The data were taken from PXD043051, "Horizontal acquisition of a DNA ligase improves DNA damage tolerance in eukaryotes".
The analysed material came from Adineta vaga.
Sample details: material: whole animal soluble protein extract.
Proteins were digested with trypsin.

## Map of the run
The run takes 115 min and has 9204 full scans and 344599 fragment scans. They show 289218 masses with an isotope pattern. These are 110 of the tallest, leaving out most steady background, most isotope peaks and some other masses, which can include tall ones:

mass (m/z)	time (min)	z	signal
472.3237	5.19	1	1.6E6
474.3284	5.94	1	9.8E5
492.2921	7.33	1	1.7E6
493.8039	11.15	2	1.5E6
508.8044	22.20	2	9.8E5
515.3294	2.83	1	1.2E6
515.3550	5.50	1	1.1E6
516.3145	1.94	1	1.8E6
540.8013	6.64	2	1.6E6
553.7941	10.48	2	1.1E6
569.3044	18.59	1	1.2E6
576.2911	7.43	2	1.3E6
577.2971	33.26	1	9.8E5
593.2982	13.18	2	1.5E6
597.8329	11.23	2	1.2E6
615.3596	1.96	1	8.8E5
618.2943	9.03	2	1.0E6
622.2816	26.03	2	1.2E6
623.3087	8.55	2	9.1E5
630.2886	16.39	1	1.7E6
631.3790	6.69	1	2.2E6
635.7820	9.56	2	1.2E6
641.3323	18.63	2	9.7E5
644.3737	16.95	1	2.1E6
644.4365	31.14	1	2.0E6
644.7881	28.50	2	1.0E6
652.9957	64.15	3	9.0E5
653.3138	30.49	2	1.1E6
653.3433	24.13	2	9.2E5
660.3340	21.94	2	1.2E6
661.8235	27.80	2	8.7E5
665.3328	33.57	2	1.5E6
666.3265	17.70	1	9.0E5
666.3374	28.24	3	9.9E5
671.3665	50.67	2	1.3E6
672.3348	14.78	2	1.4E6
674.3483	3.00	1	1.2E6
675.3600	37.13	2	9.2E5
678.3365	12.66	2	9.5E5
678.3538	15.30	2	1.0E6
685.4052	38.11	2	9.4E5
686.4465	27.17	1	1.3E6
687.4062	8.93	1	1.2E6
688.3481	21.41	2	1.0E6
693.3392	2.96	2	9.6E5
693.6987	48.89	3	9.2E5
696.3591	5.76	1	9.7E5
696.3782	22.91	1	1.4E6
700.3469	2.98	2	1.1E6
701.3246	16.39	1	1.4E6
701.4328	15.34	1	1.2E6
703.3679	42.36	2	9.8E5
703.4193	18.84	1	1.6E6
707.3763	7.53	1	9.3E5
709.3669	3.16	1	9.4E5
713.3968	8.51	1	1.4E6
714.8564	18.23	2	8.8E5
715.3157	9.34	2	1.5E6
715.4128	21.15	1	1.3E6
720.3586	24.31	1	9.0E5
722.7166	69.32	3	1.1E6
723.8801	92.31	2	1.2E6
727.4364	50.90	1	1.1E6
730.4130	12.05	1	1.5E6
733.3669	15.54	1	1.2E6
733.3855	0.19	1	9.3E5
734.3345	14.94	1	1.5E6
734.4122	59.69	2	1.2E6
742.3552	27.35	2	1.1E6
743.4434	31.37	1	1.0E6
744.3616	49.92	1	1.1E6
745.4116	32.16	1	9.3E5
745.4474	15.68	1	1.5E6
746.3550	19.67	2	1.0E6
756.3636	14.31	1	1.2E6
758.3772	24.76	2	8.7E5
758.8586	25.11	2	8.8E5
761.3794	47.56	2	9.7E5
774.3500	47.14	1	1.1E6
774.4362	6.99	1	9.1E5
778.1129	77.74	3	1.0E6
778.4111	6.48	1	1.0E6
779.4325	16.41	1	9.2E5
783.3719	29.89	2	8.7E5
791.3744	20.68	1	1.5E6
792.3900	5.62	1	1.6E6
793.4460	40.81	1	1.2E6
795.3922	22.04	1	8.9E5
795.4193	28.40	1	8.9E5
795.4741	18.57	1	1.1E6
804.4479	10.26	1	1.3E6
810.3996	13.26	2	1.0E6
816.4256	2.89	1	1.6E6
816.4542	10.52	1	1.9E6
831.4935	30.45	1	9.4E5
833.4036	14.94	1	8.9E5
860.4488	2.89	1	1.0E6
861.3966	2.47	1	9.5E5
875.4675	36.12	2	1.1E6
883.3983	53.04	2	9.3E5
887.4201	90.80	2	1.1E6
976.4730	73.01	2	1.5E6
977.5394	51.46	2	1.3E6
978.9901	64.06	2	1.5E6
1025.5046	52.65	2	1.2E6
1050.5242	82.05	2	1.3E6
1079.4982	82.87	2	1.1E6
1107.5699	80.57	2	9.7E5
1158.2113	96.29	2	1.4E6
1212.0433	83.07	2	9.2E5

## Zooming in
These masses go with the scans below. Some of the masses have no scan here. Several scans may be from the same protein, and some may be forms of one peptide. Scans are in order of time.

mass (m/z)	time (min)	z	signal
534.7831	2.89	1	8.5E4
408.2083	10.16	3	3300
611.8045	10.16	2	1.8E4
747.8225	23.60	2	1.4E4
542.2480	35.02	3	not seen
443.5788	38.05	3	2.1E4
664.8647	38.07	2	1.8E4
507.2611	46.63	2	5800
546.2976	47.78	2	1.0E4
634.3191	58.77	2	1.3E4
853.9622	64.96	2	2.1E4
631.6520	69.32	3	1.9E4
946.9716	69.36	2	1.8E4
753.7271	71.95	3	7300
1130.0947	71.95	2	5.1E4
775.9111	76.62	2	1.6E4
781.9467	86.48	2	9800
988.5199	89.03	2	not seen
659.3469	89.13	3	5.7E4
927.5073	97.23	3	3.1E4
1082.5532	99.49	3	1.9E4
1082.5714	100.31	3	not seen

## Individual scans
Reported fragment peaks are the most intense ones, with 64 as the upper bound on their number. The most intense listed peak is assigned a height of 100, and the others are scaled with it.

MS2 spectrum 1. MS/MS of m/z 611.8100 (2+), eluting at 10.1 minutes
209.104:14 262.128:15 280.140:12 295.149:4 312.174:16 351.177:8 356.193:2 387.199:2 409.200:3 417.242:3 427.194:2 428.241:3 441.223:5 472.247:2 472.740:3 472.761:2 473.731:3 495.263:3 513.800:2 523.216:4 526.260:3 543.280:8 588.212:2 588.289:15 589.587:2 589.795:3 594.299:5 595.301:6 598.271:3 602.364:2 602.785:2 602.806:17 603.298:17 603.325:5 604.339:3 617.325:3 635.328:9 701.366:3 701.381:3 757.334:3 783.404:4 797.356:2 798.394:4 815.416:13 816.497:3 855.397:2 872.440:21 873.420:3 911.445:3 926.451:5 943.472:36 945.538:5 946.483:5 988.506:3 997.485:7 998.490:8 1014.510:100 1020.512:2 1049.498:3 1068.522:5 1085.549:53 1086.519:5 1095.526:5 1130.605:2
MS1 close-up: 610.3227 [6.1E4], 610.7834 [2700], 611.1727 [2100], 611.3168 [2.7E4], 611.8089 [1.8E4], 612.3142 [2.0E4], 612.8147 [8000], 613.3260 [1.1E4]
Likeliest peptide: HAAAGNIFEHR
Assignment confidence: 99%
Could also be: none
Ion assignments:
y9: 1014.510
y10: 1085.549
y8: 943.472
y7: 872.440
parent-H2O^2: 602.806
parent-NH3^2: 603.298
y2: 312.174
b3-H2O: 262.128
y4: 588.289
b2: 209.104
y6: 815.416
b3: 280.140
b7: 635.328
y10^2: 543.280
y9-NH3+i: 998.490
b4: 351.177
y9-NH3: 997.485
y8-NH3: 926.451
y10-NH3: 1068.522
y3: 441.223
y2-NH3: 295.149
y6-NH3: 798.394
b9: 911.445
y5: 701.366
b7-H2O: 617.325
y7-NH3: 855.397
y8^2: 472.247
int. AGNI: 356.193

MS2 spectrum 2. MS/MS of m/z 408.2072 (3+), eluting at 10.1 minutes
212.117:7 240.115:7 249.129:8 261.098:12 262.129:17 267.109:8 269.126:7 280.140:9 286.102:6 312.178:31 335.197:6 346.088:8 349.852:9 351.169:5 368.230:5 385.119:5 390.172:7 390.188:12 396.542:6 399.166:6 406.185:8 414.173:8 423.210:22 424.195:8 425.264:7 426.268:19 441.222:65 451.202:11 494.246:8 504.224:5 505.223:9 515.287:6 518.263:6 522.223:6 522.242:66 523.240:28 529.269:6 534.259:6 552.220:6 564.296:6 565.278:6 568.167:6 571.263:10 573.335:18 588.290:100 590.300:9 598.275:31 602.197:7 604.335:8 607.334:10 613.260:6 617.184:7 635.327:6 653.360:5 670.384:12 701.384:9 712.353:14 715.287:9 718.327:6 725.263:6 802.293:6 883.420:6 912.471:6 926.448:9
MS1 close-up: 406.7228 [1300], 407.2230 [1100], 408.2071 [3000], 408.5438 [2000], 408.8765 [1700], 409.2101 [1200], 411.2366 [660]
The same neutral mass as scan 1, in a different charge state and at about the same time. Recurring here: that scan's b3, b7, y2, y3 and y4.
Likeliest peptide: HAAAGNIFEHR
Assignment confidence: 98%
Could also be: none
Ion assignments:
y4: 588.290
b6: 522.242
y3: 441.222
y2: 312.178
y3-H2O: 423.210
b3-H2O: 262.129
b5-H2O: 390.188
a7: 607.334
y4-NH3: 571.263
b3: 280.140
y8-NH3: 926.448
int. EH: 267.109
a6: 494.246
y3-NH3: 424.195
b7: 635.327

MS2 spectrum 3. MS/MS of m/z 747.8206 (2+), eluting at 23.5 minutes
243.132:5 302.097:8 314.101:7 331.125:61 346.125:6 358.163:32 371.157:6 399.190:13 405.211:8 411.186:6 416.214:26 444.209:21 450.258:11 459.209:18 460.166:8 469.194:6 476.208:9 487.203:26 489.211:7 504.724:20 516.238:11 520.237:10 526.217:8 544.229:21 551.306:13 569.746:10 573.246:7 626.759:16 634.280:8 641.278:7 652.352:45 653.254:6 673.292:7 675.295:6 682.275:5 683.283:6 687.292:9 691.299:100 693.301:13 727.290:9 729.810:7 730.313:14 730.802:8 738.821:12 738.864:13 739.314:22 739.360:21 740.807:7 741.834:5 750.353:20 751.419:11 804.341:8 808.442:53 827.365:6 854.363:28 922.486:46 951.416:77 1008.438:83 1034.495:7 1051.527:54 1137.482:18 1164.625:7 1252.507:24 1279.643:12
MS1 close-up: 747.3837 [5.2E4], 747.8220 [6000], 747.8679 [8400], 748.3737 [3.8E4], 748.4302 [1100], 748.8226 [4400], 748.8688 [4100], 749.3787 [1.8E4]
Likeliest peptide: LEDEGPYGNDETR
Assignment confidence: 99%
Could also be: none
Ion assignments:
y6: 691.299
y9: 1008.438
y8: 951.416
b3: 358.163
y7: 854.363
b4: 487.203
y11: 1252.507
parent-NH3^2: 739.314
b5: 544.229
y9^2: 504.724
a4: 459.209
y10: 1137.482
y11^2: 626.759
parent-H2O^2: 738.821
y4: 520.237
y8^2: 476.208
b7: 804.341
y3: 405.211
y5: 634.280
int. DEG: 302.097
int. NDET: 460.166
b5-H2O: 526.217
b6: 641.278
y6-H2O: 673.292
b4-H2O: 469.194
int. DET: 346.125
y12-H2O^2: 682.275
b2: 243.132

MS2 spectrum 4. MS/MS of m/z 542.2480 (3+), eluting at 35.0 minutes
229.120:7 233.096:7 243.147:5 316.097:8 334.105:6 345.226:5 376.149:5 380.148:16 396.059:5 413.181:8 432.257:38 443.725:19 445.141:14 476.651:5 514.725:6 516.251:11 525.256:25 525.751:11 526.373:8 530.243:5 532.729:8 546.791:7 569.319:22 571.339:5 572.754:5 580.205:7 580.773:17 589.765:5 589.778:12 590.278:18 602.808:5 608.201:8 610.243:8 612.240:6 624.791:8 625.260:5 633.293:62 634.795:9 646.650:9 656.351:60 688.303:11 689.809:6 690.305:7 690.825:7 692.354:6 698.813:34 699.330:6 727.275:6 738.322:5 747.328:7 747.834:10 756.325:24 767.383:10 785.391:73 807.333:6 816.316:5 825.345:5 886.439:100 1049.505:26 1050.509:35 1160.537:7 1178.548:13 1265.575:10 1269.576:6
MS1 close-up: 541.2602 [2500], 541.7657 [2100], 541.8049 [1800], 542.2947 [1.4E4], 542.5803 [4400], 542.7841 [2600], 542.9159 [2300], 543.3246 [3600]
Likeliest peptide: IDMSEYTESHSVAR
Assignment confidence: 99%
Could also be: none
Ion assignments:
y8: 886.439
y7: 785.391
y11^2: 633.293
y6: 656.351
y4: 432.257
y12^2: 698.813
y9: 1049.505
y9^2: 525.256
y13^2: 756.325
y5: 569.319
y8^2: 443.725
y10^2+i: 590.278
y10-H2O^2: 580.773
int. SEY: 380.148
y10: 1178.548
y10^2: 589.778
y9-H2O^2: 516.251
y7-H2O: 767.383
y11: 1265.575
y13-H2O^2+i: 747.834
y12-H2O^2+i: 690.305
y13-H2O^2: 747.328
y10-H2O: 1160.537
b2: 229.120
y12-H2O^2: 689.809
y3: 345.226

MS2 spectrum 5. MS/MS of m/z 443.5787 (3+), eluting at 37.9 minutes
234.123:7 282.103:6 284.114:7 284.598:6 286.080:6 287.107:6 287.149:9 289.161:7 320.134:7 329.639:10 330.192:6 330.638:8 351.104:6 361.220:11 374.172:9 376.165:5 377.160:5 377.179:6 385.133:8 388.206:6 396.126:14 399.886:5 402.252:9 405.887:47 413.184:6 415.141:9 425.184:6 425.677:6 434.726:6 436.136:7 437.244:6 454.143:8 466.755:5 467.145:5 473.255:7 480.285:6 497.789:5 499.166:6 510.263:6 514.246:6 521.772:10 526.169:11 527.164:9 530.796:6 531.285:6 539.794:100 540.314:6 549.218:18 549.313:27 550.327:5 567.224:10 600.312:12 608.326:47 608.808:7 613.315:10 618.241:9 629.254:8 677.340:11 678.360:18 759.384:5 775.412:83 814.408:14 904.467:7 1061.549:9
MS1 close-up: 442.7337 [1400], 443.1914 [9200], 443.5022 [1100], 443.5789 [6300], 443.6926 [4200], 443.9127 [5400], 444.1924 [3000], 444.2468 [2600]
Likeliest peptide: LHFRPEFLNR
Assignment confidence: 98%
Could also be: none
Ion assignments:
y8^2: 539.794
y6: 775.412
y9^3: 405.887
y9^2: 608.326
y4: 549.313
y5: 678.360
int. PEF: 374.172
y3: 402.252
y8-NH3: 1061.549
y2: 289.161
y6^2: 388.206
y8-NH3^2: 531.285
y8-H2O^2: 530.796

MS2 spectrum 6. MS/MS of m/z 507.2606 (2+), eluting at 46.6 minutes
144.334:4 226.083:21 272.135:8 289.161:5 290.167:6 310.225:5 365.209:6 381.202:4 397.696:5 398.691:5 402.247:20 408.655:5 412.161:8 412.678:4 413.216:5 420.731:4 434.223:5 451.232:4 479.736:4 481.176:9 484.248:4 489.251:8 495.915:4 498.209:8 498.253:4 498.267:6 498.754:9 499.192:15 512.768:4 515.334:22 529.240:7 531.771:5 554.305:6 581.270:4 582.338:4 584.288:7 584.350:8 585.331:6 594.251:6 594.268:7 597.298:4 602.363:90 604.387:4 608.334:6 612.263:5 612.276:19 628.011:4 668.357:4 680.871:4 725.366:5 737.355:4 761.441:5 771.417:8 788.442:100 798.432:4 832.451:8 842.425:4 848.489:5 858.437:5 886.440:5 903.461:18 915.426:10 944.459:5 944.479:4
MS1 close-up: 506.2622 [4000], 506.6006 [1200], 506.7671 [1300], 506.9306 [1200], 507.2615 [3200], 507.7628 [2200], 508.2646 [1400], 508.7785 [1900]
Likeliest peptide: QD(-18.01)WSILNR
Assignment confidence: 65%
Could also be: none
Ion assignments:
y6: 788.442
y5: 602.363
y4: 515.334
b2: 226.083
y3: 402.247
b5: 612.276
b4: 499.192
b4-H2O: 481.176
parent-NH3^2: 498.754
y2-NH3: 272.135
y5-H2O: 584.350
b3: 412.161
y6-NH3: 771.417
a5: 584.288
b5-H2O: 594.268
y5-NH3: 585.331
y2: 289.161
y7-H2O^2: 434.223
b6: 725.366
parent-H2O^2: 498.253

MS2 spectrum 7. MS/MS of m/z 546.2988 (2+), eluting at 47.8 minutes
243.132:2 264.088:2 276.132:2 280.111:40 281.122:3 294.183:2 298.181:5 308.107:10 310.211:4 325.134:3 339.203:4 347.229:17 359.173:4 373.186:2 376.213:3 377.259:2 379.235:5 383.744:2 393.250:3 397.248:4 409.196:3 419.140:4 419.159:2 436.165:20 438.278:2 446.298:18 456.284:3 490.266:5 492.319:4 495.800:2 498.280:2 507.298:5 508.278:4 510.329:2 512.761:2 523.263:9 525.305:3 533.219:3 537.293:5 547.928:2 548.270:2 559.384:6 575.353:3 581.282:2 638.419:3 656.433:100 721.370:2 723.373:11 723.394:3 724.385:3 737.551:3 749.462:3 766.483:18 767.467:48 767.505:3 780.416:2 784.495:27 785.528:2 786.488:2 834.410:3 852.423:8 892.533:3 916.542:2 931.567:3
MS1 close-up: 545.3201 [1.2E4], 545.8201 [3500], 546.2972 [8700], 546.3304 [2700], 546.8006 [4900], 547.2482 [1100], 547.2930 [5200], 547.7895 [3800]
Likeliest peptide: C(+57.02)FQPIVSIK
Assignment confidence: 99%
Could also be: none
Ion assignments:
y6: 656.433
y7-NH3: 767.467
a2: 280.111
y7: 784.495
b3: 436.165
y4: 446.298
y7-H2O: 766.483
y3: 347.229
b2: 308.107
y5: 559.384
parent-H2O^2: 537.293
int. QPI: 339.203
int. PIVS: 397.248
b3-NH3: 419.140
int. PIV: 310.211
y8: 931.567
b4: 533.219
y6-H2O: 638.419
int. PIVSI: 510.329
int. FQ: 276.132
int. FQP: 373.186
y7-H2O^2: 383.744

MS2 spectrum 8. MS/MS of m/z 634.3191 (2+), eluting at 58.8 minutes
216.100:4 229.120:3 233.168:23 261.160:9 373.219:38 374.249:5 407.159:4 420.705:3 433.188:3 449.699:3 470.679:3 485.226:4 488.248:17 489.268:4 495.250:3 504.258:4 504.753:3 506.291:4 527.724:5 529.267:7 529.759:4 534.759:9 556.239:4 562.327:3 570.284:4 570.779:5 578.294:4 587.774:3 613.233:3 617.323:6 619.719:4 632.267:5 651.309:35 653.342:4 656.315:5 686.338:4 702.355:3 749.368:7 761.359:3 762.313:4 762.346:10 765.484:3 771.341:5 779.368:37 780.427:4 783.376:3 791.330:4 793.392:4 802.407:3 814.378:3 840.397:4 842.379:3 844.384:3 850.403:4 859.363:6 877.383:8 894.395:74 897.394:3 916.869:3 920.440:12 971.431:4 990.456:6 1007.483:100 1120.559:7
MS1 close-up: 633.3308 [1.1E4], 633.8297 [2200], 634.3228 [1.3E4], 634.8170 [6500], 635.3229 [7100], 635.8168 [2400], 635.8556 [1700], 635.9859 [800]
Likeliest peptide: none found

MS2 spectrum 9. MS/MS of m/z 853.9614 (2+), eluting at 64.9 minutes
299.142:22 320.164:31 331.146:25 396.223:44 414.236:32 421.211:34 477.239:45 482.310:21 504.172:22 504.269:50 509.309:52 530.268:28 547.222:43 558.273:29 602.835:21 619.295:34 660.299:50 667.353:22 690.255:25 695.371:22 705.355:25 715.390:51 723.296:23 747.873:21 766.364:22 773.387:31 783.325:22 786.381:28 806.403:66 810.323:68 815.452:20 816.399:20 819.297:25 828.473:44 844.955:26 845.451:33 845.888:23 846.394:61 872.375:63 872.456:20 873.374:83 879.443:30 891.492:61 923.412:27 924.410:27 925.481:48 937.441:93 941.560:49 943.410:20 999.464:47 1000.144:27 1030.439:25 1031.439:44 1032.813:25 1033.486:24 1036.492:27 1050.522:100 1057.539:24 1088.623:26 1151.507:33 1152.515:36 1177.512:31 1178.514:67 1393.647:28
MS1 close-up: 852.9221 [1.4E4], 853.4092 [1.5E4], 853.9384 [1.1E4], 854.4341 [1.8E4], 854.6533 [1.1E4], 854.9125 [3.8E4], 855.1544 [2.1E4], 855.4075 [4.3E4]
Likeliest peptide: RQPYAVILFDEVEK
Assignment confidence: 90%
Could also be: none
Ion assignments:
b6: 715.390
y4: 504.269
b8: 941.560
b7: 828.473
y5: 619.295
parent-NH3^2: 845.451
y7: 879.443
parent-H2O^2: 844.955
b9: 1088.623
y6: 766.364

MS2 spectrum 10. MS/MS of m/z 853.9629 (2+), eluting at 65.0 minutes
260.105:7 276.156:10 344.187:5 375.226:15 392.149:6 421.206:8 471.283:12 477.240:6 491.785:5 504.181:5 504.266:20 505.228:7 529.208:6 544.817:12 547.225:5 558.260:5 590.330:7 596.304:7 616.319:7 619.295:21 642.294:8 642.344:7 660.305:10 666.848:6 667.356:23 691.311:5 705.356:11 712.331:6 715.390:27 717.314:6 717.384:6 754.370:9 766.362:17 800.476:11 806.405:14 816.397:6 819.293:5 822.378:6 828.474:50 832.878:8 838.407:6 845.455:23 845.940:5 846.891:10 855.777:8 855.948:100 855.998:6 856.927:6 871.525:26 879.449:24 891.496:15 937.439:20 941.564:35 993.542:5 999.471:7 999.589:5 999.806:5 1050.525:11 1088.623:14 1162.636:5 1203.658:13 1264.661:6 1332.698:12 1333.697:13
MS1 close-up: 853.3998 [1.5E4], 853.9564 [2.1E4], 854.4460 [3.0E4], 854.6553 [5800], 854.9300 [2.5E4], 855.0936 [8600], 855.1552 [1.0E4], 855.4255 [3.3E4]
The same precursor as scan 9 and at about the same time. The peaks in common include that scan's b6, b7, b8, b9, y4, y5, y6 and y7.
Likeliest peptide: RQPYAVILFDEVEK
Assignment confidence: 99%
Could also be: none
Ion assignments:
b7: 828.474
b8: 941.564
b6: 715.390
y7: 879.449
parent-NH3^2: 845.455
y5: 619.295
y4: 504.266
y6: 766.362
y3: 375.226
b9: 1088.623
b10: 1203.658
b11+i: 1333.697
b8^2: 471.283
b9^2: 544.817
b11: 1332.698
a7: 800.476
y2: 276.156
int. LFDE: 505.228
b5: 616.319
int. FDE: 392.149
b11^2: 666.848
y10: 1162.636

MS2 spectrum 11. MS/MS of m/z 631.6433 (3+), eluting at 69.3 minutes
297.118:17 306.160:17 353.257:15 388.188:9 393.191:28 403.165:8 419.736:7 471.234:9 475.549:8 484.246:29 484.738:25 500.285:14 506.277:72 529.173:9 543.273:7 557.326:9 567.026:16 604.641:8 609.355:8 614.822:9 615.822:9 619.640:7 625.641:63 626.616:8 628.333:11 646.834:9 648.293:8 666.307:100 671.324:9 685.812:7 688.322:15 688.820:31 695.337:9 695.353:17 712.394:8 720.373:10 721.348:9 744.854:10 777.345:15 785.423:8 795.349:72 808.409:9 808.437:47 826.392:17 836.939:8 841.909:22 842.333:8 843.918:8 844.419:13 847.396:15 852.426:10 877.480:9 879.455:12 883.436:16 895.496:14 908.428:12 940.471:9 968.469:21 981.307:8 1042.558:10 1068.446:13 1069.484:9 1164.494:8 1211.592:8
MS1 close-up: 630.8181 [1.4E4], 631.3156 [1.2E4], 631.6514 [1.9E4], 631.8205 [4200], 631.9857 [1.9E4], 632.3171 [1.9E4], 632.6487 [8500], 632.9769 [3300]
Likeliest peptide: QLYLHGIC(+57.02)LEC(+57.02)LSMR
Assignment confidence: 99%
Could also be: none
Ion assignments:
y5: 666.307
y4: 506.277
y6: 795.349
parent-H2O^3: 625.641
b7-NH3: 808.437
b8-H2O^2: 484.246
y3: 393.191
b8-NH3^2: 484.738
b8-NH3: 968.469
b6-NH3: 695.353
y13^2: 826.392
y2: 306.160
y11^2: 688.322
y6-H2O: 777.345
b4-H2O: 500.285
y7: 908.428
y12^2: 744.854
b3-NH3: 388.188
int. YLHG: 471.234
int. C(+57.02)LE: 403.165
y5-H2O: 648.293
b11-NH3^2: 685.812

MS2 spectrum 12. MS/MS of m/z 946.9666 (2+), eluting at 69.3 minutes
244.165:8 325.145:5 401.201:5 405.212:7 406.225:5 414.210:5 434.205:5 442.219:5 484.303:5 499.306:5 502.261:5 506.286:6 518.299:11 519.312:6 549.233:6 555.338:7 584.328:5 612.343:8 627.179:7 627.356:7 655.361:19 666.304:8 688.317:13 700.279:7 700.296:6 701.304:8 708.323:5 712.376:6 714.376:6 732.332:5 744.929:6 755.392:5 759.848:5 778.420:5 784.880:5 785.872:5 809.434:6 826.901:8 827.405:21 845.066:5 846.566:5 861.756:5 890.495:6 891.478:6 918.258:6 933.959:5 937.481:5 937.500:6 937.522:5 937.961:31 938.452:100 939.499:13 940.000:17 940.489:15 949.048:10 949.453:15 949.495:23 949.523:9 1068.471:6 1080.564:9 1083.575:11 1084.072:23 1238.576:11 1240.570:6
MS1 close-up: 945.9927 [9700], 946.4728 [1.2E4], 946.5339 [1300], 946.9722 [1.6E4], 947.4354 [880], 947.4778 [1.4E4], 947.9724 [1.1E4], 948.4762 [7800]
Likeliest peptide: QLYLHGIC(+57.02)LEC(+57.02)LSMR
Assignment confidence: 90%
Could also be: none
Ion assignments:
parent-NH3^2: 938.452
parent-H2O^2: 937.961
b5: 655.361
y11^2: 688.317
y10: 1238.576
b4: 518.299
b9-H2O: 1080.564
y5: 666.304
b3: 405.212
b6: 712.376
y8: 1068.471
b13-NH3^2: 785.872

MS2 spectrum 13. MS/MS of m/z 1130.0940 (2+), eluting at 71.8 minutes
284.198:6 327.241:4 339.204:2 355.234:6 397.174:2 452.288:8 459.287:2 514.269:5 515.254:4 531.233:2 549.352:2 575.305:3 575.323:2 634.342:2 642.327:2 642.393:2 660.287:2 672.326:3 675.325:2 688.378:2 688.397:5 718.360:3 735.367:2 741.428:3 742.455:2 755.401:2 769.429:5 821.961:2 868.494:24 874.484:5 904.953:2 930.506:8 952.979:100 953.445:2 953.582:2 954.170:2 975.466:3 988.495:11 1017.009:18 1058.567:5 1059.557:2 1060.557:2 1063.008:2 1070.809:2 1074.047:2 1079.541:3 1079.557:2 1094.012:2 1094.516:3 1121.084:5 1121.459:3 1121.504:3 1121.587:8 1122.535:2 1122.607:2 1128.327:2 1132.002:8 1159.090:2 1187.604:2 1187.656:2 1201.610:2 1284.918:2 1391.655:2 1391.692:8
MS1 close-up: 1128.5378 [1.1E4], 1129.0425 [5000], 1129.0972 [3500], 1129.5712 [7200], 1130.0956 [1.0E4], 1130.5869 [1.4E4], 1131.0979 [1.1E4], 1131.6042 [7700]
Likeliest peptide: LIGAPPGYVGFEQGGQLTEAVR
Assignment confidence: 99%
Could also be: none
Ion assignments:
y18^2: 952.979
b9: 868.494
y20^2: 1017.009
y19^2: 988.495
y9: 930.506
y13: 1391.692
b5: 452.288
parent-NH3^2: 1121.587
b4: 355.234
b3: 284.198
y10: 1058.567
int. PPGYV: 514.269
b8: 769.429
y6: 688.397
parent-H2O^2: 1121.084
a4: 327.241
a8: 741.428
y11: 1187.604
y5: 575.323
int. IGAP: 339.204

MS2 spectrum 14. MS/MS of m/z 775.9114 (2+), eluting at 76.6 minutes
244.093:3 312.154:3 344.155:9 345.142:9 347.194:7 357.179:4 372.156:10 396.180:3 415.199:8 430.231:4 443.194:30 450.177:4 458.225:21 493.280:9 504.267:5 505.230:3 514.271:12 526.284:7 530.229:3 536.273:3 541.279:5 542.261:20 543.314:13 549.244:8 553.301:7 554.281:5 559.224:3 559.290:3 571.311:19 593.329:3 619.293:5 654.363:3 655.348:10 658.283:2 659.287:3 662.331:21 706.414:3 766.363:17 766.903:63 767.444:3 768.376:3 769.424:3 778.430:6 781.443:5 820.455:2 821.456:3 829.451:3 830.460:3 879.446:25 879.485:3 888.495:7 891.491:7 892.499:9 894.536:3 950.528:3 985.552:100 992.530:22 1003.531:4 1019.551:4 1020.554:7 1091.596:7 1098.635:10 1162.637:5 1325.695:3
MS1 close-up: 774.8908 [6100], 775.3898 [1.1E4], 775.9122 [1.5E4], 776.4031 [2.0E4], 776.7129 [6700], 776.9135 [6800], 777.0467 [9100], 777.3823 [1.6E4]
Compared with scan 9, the neutral mass is about 156.10 Da lighter. The peaks in common include that scan's y4, y5, y6 and y7. Moved by the same mass: that scan's b6 to 559.290 (b5 here).
Likeliest peptide: QPYAVILFDEVEK
Assignment confidence: 99%
Could also be: none
Ion assignments:
parent-H2O^2: 766.903
b4-NH3: 443.194
y7: 879.446
y8: 992.530
b5-NH3: 542.261
y6: 766.363
b3-NH3: 372.156
b6-NH3: 655.348
y9: 1091.596
y10: 1162.637
y5: 619.293
y4: 504.267
b5-H2O: 541.279
b5: 559.290
y11: 1325.695
b7-H2O: 767.444
b6-H2O: 654.363
int. LFDE: 505.230

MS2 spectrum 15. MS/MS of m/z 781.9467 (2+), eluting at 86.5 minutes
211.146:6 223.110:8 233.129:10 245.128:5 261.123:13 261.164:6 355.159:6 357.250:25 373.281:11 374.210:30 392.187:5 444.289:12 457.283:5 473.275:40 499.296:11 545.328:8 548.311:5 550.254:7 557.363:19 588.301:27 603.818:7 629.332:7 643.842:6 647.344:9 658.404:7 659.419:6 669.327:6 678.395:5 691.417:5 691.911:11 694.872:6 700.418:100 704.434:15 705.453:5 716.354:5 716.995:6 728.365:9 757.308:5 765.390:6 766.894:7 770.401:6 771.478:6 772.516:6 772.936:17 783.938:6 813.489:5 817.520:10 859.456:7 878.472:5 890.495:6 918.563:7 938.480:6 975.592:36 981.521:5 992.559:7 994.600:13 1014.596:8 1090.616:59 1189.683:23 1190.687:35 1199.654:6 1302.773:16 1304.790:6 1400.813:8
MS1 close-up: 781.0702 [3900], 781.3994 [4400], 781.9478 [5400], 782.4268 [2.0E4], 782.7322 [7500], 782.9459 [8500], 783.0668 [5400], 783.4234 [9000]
Likeliest peptide: YPLVDGTLFLSPIK
Assignment confidence: 99%
Could also be: none
Ion assignments:
y13^2: 700.418
y10: 1090.616
b4: 473.275
y9: 975.592
b3: 374.210
b5: 588.301
y3: 357.250
y11: 1189.683
y5: 557.363
parent-H2O^2: 772.936
y12: 1302.773
y6: 704.434
b2: 261.123
y4: 444.289
y13-NH3^2: 691.911
a2: 233.129
y7: 817.520
b7-H2O: 728.365
b8: 859.456
y8: 918.563
int. PL: 211.146
y13-H2O^2: 691.417

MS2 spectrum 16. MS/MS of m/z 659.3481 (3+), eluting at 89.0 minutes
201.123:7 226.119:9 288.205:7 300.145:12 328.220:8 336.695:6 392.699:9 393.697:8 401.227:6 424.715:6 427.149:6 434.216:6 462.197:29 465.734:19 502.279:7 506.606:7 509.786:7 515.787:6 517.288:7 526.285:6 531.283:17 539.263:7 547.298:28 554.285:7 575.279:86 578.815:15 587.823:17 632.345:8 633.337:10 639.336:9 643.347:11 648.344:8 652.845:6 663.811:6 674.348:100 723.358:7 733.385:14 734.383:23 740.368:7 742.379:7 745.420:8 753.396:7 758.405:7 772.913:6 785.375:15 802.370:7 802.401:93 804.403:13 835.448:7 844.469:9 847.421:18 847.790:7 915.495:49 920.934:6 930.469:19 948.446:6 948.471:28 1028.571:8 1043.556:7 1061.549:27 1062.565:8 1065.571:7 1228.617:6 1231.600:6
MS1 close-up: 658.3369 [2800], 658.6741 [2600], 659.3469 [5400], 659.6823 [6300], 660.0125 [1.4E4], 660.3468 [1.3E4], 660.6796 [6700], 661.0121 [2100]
Likeliest peptide: AHPQIWNTLLQVLDDGR
Assignment confidence: 99%
Could also be: none
Ion assignments:
y6: 674.348
y7: 802.401
y5: 575.279
y8: 915.495
y4: 462.197
b8: 948.471
b5: 547.298
b9: 1061.549
b8-H2O: 930.469
b8-H2O^2: 465.734
b7: 847.421
b9^2: 531.283
b10^2: 587.823
y7-NH3: 785.375
b10-H2O^2: 578.815
b6: 733.385
b11-NH3^2: 643.347
int. PQ: 226.119
y7-H2O^2: 392.699
y9: 1028.571
b9-H2O: 1043.556
b4: 434.216

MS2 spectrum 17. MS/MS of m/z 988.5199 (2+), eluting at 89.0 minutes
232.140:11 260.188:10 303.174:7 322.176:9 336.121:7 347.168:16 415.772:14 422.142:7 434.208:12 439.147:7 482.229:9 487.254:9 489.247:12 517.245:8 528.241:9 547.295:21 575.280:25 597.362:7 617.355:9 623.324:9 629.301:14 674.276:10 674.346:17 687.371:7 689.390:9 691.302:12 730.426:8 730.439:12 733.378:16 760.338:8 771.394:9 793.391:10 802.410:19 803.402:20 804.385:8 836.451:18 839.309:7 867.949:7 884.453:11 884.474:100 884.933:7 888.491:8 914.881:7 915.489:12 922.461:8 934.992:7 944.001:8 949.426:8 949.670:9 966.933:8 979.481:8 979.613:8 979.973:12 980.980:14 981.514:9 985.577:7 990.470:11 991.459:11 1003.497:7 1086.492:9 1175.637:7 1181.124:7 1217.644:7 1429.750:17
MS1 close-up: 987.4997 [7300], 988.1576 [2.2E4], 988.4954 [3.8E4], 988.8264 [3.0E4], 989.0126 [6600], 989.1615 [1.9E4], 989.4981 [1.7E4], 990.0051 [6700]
Same neutral mass as scan 16, at another charge and at about the same time. Recurring here: scan 16's b4, b5, b6, y5, y6, y7 and y8.
Likeliest peptide: AHPQIWNTLLQVLDDGR
Assignment confidence: 99%
Could also be: none
Ion assignments:
y15^2: 884.474
y5: 575.280
b5: 547.295
y7: 802.410
y6: 674.346
y12: 1429.750
b6: 733.378
y3: 347.168
b4: 434.208
y8: 915.489
y2: 232.140
y16-H2O^2: 944.001

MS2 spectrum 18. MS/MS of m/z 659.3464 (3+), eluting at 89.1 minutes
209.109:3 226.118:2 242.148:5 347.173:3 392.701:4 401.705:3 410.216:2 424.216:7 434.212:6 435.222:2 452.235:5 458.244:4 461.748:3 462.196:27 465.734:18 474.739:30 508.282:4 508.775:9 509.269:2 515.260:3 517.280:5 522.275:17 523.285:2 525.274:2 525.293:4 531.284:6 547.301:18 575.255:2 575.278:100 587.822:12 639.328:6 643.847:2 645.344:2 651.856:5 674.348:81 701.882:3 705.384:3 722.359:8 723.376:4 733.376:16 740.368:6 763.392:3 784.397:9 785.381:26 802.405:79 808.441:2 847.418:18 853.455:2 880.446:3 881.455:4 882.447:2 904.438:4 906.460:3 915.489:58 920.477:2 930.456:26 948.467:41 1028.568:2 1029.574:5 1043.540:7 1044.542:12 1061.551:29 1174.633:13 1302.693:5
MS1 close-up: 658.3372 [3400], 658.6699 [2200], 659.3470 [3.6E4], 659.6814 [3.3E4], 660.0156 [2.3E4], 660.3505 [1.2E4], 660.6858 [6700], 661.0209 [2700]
Same precursor as scan 16 and at about the same time. Recurring here: scan 16's b9^2, b10^2, y4, y5, y6, y7, y8 and y9.
Likeliest peptide: AHPQIWNTLLQVLDDGR
Assignment confidence: 99%
Could also be: none
Ion assignments:
y5: 575.278
y6: 674.348
y7: 802.405
y8: 915.489
b8: 948.467
b8^2: 474.739
b9: 1061.551
y4: 462.196
b8-H2O: 930.456
y7-NH3: 785.381
b7: 847.418
b5: 547.301
b8-H2O^2: 465.734
b9-H2O^2: 522.275
b6: 733.376
b10: 1174.633
b10^2: 587.822
b9-NH3: 1044.542
y7-H2O: 784.397
b9-H2O: 1043.540
b7^2: 424.216
b9^2: 531.284
int. PQIWNT: 740.368
int. PQIWN: 639.328
b4: 434.212
b11^2: 651.856
int. QI: 242.148
b11: 1302.693
y8^2: 458.244
y7-H2O^2: 392.701
y13-NH3^2: 763.392
a6: 705.384
y7^2: 401.705
int. IWNT: 515.260
y3: 347.173
y9: 1028.568
a8: 920.477
int. PQ: 226.118

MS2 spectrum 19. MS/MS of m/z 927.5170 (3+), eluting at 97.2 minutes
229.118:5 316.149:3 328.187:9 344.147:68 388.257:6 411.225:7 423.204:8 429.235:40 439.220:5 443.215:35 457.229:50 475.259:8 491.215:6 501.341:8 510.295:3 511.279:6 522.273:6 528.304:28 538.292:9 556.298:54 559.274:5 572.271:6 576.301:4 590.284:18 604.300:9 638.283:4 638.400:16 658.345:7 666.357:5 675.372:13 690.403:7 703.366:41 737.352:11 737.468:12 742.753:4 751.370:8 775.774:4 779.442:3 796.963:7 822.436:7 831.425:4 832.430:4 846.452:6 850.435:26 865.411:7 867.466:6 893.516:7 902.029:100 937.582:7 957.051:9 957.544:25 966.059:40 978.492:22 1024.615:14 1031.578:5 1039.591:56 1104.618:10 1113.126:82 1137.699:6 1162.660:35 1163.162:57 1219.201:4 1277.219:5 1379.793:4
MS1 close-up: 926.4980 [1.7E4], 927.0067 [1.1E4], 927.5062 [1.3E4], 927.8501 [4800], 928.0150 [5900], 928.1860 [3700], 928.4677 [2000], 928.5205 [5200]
Likeliest peptide: LDDIVFFQPLNVNQLSSIVHLQLK
Assignment confidence: 99%
Could also be: none
Ion assignments:
y16^2: 902.029
y19^2: 1113.126
b3: 344.147
y20^2+i: 1163.162
y18^2: 1039.591
b5: 556.298
b4: 457.229
b6: 703.366
a4: 429.235
y17^2: 966.059
y20^2: 1162.660
int. DDIV: 443.215
a5: 528.304
b7: 850.435
y17-NH3^2: 957.544
b8: 978.492
y5: 638.400
y9: 1024.615
a6: 675.372
y6: 737.468
y19-NH3^2: 1104.618
b5-H2O: 538.292
int. DIV: 328.187
y17-H2O^2: 957.051
y4: 501.341
int. FFQ: 423.204
a7: 822.436
y8: 937.582
y16-NH3^2: 893.516
y12^2: 690.403
y14^2: 796.963
int. VFFQ: 522.273
y10: 1137.699
y3: 388.257
int. PLNVNQ: 666.357
b4-H2O: 439.220
b2: 229.118
y21^2: 1219.201
y12: 1379.793
b7-H2O: 832.430
a3: 316.149

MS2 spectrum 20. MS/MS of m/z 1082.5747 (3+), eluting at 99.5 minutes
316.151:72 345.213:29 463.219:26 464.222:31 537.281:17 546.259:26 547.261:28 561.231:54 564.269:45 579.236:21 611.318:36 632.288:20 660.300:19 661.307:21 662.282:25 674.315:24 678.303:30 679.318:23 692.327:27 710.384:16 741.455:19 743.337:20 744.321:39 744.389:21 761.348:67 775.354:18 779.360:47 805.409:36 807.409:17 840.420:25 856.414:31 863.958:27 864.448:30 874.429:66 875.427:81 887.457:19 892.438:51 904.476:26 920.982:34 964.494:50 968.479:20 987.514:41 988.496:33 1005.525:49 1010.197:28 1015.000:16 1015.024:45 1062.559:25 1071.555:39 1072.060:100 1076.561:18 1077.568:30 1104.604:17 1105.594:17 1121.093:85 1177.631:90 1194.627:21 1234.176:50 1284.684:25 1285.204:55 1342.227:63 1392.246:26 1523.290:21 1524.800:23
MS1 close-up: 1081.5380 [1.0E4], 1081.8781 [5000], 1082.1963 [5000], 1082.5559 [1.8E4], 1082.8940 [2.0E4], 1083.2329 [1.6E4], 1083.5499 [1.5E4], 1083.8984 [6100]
Likeliest peptide: none found

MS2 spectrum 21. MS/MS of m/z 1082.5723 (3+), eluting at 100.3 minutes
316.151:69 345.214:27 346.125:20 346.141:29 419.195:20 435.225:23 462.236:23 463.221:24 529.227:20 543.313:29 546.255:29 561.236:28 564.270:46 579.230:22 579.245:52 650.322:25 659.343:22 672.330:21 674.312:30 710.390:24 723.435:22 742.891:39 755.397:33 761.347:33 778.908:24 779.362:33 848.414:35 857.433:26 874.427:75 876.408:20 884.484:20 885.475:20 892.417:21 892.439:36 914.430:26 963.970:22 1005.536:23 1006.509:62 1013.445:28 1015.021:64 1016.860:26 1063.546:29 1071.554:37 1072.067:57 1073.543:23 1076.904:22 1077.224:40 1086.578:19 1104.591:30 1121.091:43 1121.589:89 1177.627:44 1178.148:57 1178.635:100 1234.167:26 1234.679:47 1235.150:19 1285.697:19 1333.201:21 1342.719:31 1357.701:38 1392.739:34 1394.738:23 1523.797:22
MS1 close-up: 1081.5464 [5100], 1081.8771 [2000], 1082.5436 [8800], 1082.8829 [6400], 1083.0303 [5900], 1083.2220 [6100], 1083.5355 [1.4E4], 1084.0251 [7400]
Likeliest peptide: none found

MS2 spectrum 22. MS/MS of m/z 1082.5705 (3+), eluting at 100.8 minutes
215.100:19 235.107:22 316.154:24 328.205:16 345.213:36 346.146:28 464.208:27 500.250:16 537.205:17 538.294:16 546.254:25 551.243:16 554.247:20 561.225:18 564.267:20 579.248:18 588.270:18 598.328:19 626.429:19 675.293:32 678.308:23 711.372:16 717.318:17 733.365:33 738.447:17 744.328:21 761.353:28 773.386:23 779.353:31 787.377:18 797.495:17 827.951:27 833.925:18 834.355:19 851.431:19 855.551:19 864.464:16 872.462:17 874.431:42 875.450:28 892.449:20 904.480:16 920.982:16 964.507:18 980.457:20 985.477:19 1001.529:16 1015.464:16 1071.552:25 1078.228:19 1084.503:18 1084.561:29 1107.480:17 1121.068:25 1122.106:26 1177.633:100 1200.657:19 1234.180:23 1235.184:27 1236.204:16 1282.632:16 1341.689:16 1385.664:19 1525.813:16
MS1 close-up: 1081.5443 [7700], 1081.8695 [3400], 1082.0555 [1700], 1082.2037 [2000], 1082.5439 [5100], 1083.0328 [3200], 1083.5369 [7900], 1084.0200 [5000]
Likeliest peptide: TVDFTNTIIVLTSNIGAQYILED(+14.02)VEHPTK
Assignment confidence: 15%
Could also be: TVDFTNTIIVLTSNIGAQYILEDVE(+14.02)HPTK 10%; TVDFTNTIIVLTSNIGAQYILE(+14.02)DVEHPTK 10%
The fragments leave the site open.
Ion assignments, taking the likeliest candidate:
y21^2: 1177.633
b8-H2O: 874.431
y3: 345.213
b7: 779.353
b7-H2O: 761.353
y19^2: 1071.552
b5-H2O: 546.254
b3: 316.154
b6: 678.308
y22^2: 1234.180
b8: 892.449
b5: 564.267
b11-NH3: 1200.657
y17^2: 964.507
y16^2: 920.982

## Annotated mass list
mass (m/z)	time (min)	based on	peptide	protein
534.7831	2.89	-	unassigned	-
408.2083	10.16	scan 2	HAAAGNIFEHR	MADS-box domain-containing protein (A0A814LP28)
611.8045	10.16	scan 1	HAAAGNIFEHR	MADS-box domain-containing protein (A0A814LP28)
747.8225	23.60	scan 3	LEDEGPYGNDETR	MADS-box domain-containing protein (A0A814LP28)
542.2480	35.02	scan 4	IDMSEYTESHSVAR	Clp R domain-containing protein (A0A815RTB3)
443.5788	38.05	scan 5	LHFRPEFLNR	Clp R domain-containing protein (A0A815RTB3)
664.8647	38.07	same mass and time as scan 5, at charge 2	LHFRPEFLNR	Clp R domain-containing protein (A0A815RTB3)
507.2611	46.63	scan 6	QD(-18.01)WSILNR (uncertain)	MADS-box domain-containing protein (A0A814LP28), if the peptide is right
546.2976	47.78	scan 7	C(+57.02)FQPIVSIK	MADS-box domain-containing protein (A0A814LP28)
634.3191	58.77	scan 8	unassigned	-
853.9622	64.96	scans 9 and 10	RQPYAVILFDEVEK	Clp R domain-containing protein (A0A815RTB3)
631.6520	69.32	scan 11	QLYLHGIC(+57.02)LEC(+57.02)LSMR	MADS-box domain-containing protein (A0A814LP28)
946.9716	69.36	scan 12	QLYLHGIC(+57.02)LEC(+57.02)LSMR	MADS-box domain-containing protein (A0A814LP28)
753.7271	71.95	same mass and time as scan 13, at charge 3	LIGAPPGYVGFEQGGQLTEAVR	Clp R domain-containing protein (A0A815RTB3)
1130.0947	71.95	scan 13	LIGAPPGYVGFEQGGQLTEAVR	Clp R domain-containing protein (A0A815RTB3)
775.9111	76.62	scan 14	QPYAVILFDEVEK	Clp R domain-containing protein (A0A815RTB3)
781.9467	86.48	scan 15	YPLVDGTLFLSPIK	MADS-box domain-containing protein (A0A814LP28)
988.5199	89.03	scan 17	AHPQIWNTLLQVLDDGR	Clp R domain-containing protein (A0A815RTB3)
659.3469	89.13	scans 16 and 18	AHPQIWNTLLQVLDDGR	Clp R domain-containing protein (A0A815RTB3)
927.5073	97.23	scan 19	LDDIVFFQPLNVNQLSSIVHLQLK	Clp R domain-containing protein (A0A815RTB3)
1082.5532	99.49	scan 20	unassigned	-
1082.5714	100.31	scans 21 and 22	TVDFTNTIIVLTSNIGAQYILED(+14.02)VEHPTK (only a guess)	Clp R domain-containing protein (A0A815RTB3), if the peptide is right

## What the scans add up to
- Scans 1, 2, 3, 7, 11, 12 and 15: 5 peptides of MADS-box domain-containing protein (EDS130_LOCUS18269, A0A814LP28, Adineta ricciae). These scans cover residues 90-100, 121-133, 163-176, 193-207 and 251-259 of its 730 residues. Scan 6 may belong here too.
- Scans 4, 5, 9, 10, 13, 14, 16, 17, 18 and 19: 7 peptides of Clp R domain-containing protein (EDS130_LOCUS41518, A0A815RTB3, Adineta ricciae). These scans cover residues 967-1033 and 1089-1122 of its 1159 residues. Scan 22 may belong here too.